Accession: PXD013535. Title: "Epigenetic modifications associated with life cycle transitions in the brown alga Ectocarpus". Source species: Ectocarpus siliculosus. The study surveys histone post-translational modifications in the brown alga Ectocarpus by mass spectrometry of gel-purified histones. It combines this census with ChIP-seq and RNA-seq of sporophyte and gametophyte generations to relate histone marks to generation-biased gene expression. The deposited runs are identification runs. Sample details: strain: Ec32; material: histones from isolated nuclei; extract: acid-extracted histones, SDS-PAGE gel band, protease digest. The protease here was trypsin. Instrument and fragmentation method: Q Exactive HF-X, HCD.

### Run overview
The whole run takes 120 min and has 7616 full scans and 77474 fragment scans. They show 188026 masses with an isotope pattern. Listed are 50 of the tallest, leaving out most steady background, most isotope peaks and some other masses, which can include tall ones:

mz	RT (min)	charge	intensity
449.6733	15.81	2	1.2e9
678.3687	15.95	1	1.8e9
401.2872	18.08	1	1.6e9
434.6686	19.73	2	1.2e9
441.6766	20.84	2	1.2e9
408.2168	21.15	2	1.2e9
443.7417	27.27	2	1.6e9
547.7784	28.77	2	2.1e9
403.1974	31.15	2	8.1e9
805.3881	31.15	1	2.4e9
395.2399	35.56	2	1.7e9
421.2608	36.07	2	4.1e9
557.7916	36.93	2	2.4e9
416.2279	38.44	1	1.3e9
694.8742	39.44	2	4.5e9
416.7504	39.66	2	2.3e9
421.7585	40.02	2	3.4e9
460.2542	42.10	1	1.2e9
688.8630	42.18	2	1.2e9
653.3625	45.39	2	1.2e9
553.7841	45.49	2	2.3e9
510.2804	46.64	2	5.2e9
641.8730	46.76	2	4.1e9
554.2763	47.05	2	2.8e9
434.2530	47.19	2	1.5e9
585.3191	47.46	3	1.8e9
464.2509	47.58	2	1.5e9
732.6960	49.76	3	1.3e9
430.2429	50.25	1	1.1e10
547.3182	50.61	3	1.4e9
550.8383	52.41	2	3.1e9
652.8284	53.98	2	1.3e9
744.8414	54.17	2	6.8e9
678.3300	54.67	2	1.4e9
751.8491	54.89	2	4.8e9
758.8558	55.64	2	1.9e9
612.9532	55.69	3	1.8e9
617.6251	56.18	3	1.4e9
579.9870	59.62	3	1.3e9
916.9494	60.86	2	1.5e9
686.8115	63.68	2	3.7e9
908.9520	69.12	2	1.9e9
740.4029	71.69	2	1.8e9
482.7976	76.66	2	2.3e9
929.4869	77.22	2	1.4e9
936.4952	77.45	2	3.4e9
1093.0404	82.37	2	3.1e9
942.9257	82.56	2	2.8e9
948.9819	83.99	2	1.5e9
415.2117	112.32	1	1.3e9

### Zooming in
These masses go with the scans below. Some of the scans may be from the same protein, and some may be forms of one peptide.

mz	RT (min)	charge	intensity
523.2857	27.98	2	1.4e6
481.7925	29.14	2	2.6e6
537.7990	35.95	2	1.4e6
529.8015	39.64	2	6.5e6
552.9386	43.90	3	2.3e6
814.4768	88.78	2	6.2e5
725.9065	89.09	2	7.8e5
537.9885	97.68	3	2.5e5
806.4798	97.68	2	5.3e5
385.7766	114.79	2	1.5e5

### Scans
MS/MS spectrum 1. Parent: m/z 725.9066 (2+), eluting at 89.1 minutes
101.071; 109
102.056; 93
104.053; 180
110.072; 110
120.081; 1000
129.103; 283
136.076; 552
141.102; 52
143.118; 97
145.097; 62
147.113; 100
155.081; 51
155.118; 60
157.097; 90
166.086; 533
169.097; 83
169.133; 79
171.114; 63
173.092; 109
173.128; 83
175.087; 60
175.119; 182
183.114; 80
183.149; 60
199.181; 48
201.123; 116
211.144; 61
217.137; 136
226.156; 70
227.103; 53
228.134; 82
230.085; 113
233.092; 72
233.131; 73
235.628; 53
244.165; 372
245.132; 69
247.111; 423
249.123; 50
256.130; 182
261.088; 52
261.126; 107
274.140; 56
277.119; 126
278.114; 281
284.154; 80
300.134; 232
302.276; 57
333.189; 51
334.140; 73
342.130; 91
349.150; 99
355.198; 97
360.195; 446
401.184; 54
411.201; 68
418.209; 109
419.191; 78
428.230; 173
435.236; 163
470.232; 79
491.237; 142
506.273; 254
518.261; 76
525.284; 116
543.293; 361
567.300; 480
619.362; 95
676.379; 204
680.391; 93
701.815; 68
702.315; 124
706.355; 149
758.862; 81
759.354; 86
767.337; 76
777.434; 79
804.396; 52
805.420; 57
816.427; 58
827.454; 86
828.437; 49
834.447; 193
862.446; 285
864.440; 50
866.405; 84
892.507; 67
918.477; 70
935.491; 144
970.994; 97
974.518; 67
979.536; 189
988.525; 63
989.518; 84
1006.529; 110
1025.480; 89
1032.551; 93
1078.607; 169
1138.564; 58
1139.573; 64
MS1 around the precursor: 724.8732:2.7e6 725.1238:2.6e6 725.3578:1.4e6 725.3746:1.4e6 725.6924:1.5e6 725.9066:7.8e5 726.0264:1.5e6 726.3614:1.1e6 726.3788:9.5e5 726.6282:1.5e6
Peak assignments:
ion	m/z
y1	175.119
y7	892.507
y8	979.536
y9	1078.607
b2	173.092
b3	274.140
b2-H2O	155.081
b3-H2O	256.130
b4-H2O	355.198
a2	145.097
imm F	120.081
Plausible peptides:
1. TATVVSFTWGLLR - confident
Source protein: Cell death suppressor protein (PAO-like, D8LGA0)

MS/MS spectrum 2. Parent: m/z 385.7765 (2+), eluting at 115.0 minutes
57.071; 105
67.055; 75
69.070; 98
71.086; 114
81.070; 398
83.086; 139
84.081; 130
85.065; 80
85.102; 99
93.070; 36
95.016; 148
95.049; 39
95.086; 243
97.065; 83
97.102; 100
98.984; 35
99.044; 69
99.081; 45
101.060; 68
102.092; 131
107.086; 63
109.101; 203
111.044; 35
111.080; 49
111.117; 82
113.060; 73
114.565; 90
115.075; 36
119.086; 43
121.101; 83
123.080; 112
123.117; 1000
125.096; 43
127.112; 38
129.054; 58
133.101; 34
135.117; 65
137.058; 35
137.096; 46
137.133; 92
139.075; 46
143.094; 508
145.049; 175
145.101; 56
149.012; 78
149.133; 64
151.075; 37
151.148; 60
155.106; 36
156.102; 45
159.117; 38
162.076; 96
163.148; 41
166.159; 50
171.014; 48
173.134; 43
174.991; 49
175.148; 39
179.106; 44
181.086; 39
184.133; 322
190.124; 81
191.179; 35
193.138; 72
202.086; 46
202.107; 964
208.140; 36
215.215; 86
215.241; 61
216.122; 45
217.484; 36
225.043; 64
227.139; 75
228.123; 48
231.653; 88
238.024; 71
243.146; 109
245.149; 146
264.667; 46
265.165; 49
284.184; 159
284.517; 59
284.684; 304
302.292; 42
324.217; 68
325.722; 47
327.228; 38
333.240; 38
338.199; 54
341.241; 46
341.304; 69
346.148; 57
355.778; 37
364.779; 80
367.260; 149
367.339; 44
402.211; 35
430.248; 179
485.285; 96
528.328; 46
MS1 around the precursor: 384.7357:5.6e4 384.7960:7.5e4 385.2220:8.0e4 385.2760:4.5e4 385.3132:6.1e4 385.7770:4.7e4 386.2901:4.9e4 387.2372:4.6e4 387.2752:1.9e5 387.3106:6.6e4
Peak assignments: no assignments
Plausible peptides: not identified

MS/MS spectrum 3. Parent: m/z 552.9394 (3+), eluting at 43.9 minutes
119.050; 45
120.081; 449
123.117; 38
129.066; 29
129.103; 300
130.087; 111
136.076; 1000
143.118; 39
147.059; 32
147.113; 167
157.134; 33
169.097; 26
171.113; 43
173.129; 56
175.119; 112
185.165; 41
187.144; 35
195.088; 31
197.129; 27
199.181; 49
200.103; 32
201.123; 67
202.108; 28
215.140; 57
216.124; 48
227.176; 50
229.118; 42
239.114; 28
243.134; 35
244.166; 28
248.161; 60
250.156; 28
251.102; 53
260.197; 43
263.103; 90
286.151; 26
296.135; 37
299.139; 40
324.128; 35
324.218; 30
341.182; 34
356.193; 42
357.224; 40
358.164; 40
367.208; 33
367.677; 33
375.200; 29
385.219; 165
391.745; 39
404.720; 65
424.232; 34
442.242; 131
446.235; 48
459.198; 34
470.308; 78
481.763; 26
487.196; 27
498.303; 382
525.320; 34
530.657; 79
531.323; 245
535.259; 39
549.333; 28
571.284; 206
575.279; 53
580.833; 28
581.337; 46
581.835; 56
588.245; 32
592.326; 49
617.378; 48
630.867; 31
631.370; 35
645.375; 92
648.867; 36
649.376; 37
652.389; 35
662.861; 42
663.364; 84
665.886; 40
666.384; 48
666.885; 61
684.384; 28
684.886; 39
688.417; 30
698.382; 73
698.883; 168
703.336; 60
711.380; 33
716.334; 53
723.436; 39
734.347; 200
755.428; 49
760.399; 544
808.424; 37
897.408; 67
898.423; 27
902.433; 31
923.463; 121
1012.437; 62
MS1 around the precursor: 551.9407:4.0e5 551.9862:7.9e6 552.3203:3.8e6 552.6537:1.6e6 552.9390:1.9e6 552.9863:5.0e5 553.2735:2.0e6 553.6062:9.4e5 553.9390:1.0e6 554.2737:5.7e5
Peak assignments:
ion	m/z
y1	147.113
y2	248.161
y4	442.242
y5	571.284
y6	734.347
y6 2+	367.677
y7	897.408
y8	1012.437
b2	286.151
b3	385.219
b4	498.303
b5	645.375
b6	760.399
b7	923.463
y1-H2O	129.103
y1-NH3	130.087
y4-H2O	424.232
y6-H2O	716.334
b3-H2O	367.208
b8-NH3 2+	535.259
a3	357.224
a4	470.308
a5	617.378
int(GH)	195.088
int(EV-CO)	201.123
int(EV)	229.118
int(HT)	239.114
int(FD)	263.103
int(GHT)	296.135
int(EGH)	324.128
int(YEGH)	487.196
imm F	120.081
imm Y	136.076
Plausible peptides:
1. REVLFDYYEGHTK - confident
Source protein: Cell death suppressor protein (PAO-like, D8LGA0)

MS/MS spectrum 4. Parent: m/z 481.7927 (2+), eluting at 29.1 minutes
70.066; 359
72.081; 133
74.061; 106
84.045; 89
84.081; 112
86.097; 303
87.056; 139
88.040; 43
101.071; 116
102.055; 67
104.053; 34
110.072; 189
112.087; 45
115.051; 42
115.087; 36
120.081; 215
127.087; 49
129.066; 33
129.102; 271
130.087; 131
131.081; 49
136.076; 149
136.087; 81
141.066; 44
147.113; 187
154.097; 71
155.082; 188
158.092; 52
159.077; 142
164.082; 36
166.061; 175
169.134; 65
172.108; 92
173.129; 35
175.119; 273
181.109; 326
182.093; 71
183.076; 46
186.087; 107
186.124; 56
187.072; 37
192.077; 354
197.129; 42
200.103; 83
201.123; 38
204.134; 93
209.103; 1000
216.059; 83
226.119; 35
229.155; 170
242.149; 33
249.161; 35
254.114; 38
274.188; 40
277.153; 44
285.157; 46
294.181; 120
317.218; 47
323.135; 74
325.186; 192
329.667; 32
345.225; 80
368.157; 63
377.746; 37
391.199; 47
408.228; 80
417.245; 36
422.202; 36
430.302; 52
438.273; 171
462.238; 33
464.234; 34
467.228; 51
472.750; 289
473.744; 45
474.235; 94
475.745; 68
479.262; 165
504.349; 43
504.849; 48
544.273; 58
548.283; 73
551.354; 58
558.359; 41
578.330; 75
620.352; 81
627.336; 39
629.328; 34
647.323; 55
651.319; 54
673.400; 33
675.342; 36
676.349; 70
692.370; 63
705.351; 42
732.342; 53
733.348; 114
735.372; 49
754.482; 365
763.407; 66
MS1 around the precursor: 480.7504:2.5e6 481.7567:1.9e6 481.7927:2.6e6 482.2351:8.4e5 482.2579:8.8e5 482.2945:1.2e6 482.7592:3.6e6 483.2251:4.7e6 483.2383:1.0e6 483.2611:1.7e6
Peak assignments:
ion	m/z
y1	147.113
y2	204.134
y3	317.218
y4	430.302
y5	558.359
y7	754.482
y7 2+	377.746
b2	209.103
y1-H2O	129.102
y1-NH3	130.087
y2-H2O	186.124
a2	181.109
int(PVQ)	325.186
int(PVQL)	438.273
int(PVQLL)	551.354
imm P	70.066
imm V	72.081
imm Q-NH3	84.045
imm K-NH3	84.081
imm L/I	86.097
imm Q	101.071
imm H	110.072
Plausible peptides:
1. AHPVQLLGK - confident
Source protein: Cell death suppressor protein (PAO-like, D8LGA0)
Likely interfering peptide: QAANVANFK (2+, m/z 481.76): b2 200.103, y2 294.181, y4 479.262, y5 578.330, y6 692.370, y7 763.407

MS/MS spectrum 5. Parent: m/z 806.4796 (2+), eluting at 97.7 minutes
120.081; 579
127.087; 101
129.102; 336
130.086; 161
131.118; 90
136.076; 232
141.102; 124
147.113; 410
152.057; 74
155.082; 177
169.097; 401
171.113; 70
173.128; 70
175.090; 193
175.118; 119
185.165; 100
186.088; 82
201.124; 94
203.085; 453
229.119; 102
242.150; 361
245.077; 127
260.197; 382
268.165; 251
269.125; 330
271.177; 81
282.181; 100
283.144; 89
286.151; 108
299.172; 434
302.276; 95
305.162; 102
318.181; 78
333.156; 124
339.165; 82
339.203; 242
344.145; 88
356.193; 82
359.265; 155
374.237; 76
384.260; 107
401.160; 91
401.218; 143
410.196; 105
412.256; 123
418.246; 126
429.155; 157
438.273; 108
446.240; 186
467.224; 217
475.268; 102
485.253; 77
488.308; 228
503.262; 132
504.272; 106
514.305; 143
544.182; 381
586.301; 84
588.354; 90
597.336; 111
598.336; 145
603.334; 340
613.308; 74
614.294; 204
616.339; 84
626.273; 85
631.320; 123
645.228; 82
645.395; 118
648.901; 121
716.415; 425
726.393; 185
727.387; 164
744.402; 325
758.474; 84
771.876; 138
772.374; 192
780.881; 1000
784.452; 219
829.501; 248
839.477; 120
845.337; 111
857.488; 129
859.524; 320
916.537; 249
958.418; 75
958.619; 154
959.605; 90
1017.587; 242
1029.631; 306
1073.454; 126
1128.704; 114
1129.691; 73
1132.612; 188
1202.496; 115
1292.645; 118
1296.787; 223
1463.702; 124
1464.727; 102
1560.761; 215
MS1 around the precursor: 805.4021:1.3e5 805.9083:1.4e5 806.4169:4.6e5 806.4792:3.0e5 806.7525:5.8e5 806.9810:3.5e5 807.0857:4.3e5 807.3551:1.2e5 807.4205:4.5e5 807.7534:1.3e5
Peak assignments:
ion	m/z
y1	147.113
y4	374.237
y7	645.395
y8	758.474
y9	859.524
y11	1029.631
y12	1128.704
y14	1296.787
y14 2+	648.901
b2	203.085
y1-H2O	129.102
y1-NH3	130.086
a2	175.090
Plausible peptides:
1. AMLPAVAVTLASLGAVK - fairly confident
Source protein: Cell death suppressor protein (PAO-like, D8LGA0)
Likely interfering peptide: IQGIGAGFIPGNC[+57.0215]DTSLIDEVLK (3+, m/z 806.42): b2 242.150, y2 260.197, b3 299.172, y3 359.265, b4 412.256, y4 488.308, b7 597.336, y5 603.334, y6 716.415, b8 744.402, y7 829.501, b9 857.488, y8 916.537, y9 1017.587, y10 1132.612, y11 1292.645, y13 1463.702, y14 1560.761

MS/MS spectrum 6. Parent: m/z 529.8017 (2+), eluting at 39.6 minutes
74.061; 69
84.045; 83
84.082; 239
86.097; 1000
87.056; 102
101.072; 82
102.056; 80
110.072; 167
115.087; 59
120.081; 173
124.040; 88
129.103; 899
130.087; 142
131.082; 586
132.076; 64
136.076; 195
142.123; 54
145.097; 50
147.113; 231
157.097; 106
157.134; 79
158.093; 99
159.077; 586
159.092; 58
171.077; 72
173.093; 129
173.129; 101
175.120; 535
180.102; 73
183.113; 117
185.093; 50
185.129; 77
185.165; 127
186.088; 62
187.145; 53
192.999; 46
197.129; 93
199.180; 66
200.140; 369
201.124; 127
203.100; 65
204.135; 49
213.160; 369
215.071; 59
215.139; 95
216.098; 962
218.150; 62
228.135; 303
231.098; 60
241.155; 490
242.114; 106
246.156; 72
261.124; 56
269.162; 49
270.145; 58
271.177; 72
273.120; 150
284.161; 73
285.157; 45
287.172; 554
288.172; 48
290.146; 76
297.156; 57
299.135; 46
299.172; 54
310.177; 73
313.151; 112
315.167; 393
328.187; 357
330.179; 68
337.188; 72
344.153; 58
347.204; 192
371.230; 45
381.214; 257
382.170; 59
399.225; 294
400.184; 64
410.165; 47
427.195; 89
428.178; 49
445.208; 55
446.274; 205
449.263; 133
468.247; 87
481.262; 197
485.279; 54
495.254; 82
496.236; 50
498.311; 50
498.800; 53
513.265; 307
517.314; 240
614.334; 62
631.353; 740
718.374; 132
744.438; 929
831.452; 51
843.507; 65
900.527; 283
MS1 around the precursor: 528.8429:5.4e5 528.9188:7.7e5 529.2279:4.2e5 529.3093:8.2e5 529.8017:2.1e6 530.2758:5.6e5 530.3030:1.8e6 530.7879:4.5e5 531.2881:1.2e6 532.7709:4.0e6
Peak assignments:
ion	m/z
y1	175.120
y2	246.156
y3	347.204
y4	446.274
y5	517.314
y6	631.353
y7	744.438
y8	843.507
y9	900.527
b2	159.077
b3	216.098
b4	315.167
y1-NH3	158.093
y3-NH3	330.179
b4-H2O	297.156
a2	131.082
a4	287.172
int(GV-CO)	129.103
int(TA-CO)	145.097
int(GV)	157.097
int(TA)	173.093
int(VT-CO)	173.129
int(VT-H2O)	183.113
int(VI-CO)	185.165
int(NA)	186.088
int(IN-CO)	200.140
int(VT)	201.124
int(VI)	213.160
int(IN)	228.135
int(NAV)	285.157
int(INA)	299.172
imm T	74.061
imm L/I	86.097
imm N	87.056
Plausible peptides:
1. SAGVINAVTAR - confident
Source protein: Cell death suppressor protein (PAO-like, D8LGA0)

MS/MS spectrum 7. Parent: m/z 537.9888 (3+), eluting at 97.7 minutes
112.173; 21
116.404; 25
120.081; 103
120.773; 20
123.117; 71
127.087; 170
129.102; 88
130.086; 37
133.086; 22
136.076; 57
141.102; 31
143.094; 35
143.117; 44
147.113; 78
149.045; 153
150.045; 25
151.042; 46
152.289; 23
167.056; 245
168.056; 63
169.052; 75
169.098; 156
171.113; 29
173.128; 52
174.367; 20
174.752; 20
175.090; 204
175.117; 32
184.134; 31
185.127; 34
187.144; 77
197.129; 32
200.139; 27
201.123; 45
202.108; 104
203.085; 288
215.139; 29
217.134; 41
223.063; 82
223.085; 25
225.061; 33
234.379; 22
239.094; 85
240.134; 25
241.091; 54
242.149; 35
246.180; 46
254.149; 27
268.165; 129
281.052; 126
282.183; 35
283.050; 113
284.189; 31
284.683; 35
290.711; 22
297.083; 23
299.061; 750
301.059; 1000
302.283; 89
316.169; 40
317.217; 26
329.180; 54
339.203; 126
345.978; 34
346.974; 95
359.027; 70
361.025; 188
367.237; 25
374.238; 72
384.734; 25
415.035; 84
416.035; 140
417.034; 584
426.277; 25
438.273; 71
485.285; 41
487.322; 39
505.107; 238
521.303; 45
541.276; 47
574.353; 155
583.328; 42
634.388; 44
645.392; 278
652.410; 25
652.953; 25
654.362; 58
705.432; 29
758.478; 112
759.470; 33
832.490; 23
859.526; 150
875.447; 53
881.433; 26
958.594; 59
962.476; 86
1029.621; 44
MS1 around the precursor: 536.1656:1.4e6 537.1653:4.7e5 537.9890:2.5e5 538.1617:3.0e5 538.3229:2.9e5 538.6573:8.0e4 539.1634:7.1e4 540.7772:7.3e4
Same neutral mass as scan 5, in a different charge state and at about the same time. Recurring here: scan 5's b2, y1, y4, y7, y8, y9 and y11.
Peak assignments:
ion	m/z
y1	147.113
y2	246.180
y3	317.217
y4	374.238
y5	487.322
y6	574.353
y7	645.392
y8	758.478
y9	859.526
y10	958.594
y11	1029.621
y15 2+	705.432
b2	203.085
b3	316.169
b6	583.328
b7	654.362
y1-H2O	129.102
y1-NH3	130.086
a2	175.090
int(AVA)	242.149
int(PAV)	268.165
int(LPA)	282.183
int(ASLG)	329.180
int(PAVA)	339.203
int(PAVAV)	438.273
Plausible peptides:
1. AMLPAVAVTLASLGAVK - confident
Source protein: Cell death suppressor protein (PAO-like, D8LGA0)

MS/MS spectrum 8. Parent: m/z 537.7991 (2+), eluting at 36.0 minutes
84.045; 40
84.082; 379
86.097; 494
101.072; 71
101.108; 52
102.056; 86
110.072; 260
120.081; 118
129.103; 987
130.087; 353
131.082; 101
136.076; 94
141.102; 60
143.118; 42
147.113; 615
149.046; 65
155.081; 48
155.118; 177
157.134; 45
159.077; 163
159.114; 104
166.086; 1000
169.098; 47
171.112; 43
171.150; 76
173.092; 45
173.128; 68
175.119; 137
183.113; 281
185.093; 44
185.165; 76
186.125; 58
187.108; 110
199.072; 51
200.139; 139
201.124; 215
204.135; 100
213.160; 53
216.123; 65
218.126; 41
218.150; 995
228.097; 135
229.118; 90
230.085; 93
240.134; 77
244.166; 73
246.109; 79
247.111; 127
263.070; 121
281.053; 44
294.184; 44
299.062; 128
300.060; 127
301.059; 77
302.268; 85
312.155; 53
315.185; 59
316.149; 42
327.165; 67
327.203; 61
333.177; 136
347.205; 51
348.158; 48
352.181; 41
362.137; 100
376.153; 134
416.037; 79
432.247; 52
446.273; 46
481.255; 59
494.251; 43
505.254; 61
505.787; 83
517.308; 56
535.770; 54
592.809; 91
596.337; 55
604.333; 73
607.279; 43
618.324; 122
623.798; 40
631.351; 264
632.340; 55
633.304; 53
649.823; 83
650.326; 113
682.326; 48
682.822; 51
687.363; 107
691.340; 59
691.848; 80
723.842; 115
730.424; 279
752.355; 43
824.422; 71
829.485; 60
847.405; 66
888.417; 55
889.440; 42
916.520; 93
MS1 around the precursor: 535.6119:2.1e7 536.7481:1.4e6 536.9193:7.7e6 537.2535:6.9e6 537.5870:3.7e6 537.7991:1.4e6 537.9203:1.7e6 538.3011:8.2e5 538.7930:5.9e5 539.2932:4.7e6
Peak assignments:
ion	m/z
y1	175.119
y3	347.205
y4	446.273
y5	517.308
y6	631.351
y7	730.424
y8	829.485
y9	916.520
b2	159.077
b3	246.109
b3-H2O	228.097
b4-H2O	327.165
a2	131.082
Plausible peptides:
1. SASVVNAVTAR - fairly confident
Source protein: a variant or close relative of Cell death suppressor protein (PAO-like, D8LGA0)

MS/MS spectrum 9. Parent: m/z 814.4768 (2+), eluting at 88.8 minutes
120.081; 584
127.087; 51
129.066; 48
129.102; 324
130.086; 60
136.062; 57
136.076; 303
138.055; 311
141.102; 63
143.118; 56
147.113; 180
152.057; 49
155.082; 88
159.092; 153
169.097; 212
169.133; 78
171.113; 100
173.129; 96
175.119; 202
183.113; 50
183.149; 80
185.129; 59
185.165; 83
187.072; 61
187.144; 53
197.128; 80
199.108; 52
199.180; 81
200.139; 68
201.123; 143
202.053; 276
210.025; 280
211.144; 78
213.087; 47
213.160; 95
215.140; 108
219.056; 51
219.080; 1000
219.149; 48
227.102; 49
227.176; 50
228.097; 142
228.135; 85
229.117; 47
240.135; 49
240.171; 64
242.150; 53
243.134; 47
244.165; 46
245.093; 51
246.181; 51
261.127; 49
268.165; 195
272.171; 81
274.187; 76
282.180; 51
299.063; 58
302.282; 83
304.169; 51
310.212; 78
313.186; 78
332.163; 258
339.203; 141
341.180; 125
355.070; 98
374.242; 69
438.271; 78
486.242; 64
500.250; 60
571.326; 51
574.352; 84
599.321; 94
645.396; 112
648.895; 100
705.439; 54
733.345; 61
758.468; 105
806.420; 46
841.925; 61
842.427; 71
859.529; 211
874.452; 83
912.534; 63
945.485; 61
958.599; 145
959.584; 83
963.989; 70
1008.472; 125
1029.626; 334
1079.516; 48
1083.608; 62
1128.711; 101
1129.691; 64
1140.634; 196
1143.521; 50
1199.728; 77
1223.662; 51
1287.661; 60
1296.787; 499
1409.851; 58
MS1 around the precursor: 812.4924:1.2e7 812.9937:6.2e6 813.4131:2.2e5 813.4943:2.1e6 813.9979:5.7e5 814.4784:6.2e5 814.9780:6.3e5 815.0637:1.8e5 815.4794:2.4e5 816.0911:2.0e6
Compared with scan 5, the neutral mass is about 15.99 Da heavier. The peaks in common include that scan's y4, y7, y8, y9, y11, y12, y14 and y14 2+. Moved by the same mass: scan 5's b2 to 219.080.
Peak assignments:
ion	m/z
y1	147.113
y2	246.181
y4	374.242
y6	574.352
y7	645.396
y8	758.468
y9	859.529
y10	958.599
y11	1029.626
y12	1128.711
y13	1199.728
y14	1296.787
y14 2+	648.895
y15	1409.851
y15 2+	705.439
b2	219.080
b3	332.163
b5	500.250
b6	599.321
y1-H2O	129.102
y1-NH3	130.086
b2-CH4SO	155.082
b3-CH4SO	268.165
a3	304.169
a6	571.326
int(GAV)	228.135
int(AVA)	242.150
int(LPA)	282.180
int(PAVA)	339.203
int(PAVAV)	438.271
Plausible peptides:
1. AM[+15.9949]LPAVAVTLASLGAVK - confident
Source protein: Cell death suppressor protein (PAO-like, D8LGA0)

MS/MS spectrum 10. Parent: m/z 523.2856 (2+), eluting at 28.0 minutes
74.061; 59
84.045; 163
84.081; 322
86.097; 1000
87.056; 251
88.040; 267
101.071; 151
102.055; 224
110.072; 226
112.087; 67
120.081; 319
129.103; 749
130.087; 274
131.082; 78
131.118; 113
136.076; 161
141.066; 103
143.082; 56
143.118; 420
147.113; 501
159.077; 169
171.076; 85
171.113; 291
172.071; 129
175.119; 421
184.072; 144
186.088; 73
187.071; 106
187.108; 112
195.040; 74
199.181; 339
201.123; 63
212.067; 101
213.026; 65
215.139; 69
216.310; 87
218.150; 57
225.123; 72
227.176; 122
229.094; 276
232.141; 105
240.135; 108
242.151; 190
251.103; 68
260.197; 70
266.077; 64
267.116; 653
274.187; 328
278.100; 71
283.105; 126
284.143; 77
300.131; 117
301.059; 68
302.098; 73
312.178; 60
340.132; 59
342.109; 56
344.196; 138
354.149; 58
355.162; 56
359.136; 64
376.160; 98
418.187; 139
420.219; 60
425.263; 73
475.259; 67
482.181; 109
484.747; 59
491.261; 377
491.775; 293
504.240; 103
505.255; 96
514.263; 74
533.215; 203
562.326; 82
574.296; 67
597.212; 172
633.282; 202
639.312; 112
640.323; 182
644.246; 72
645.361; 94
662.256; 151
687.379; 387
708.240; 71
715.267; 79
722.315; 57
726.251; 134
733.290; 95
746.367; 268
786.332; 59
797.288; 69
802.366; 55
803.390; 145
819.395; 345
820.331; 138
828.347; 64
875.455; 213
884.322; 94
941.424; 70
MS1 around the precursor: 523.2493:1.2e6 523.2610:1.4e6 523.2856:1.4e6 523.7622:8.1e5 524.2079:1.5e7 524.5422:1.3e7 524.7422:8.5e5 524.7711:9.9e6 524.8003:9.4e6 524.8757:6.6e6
Peak assignments:
ion	m/z
y1	175.119
y7	687.379
y7 2+	344.196
y9	875.455
b2	171.113
b3-H2O	240.135
a2	143.118
imm T	74.061
imm R-NH3	112.087
Plausible peptides:
1. AVSTPTAVGSR - doubtful
Source protein: a variant or close relative of Cell death suppressor protein (PAO-like, D8LGA0), if the peptide is right

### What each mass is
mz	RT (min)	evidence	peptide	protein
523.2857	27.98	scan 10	AVSTPTAVGSR (only a guess)	a variant or close relative of PAO-like, if the peptide is right
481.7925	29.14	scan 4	AHPVQLLGK	PAO-like
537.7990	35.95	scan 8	SASVVNAVTAR	a variant or close relative of PAO-like
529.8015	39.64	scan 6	SAGVINAVTAR	PAO-like
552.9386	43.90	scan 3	REVLFDYYEGHTK	PAO-like
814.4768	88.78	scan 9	AM[+15.9949]LPAVAVTLASLGAVK	PAO-like
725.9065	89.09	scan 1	TATVVSFTWGLLR	PAO-like
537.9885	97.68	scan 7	AMLPAVAVTLASLGAVK	PAO-like
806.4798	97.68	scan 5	AMLPAVAVTLASLGAVK	PAO-like
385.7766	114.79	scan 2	unassigned	-

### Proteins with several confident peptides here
- Scans 1, 3, 4, 5, 6, 7, 8 and 9: 6 peptides of Cell death suppressor protein (PAO-like, D8LGA0) or of its close relatives. Scan 10 may belong here too.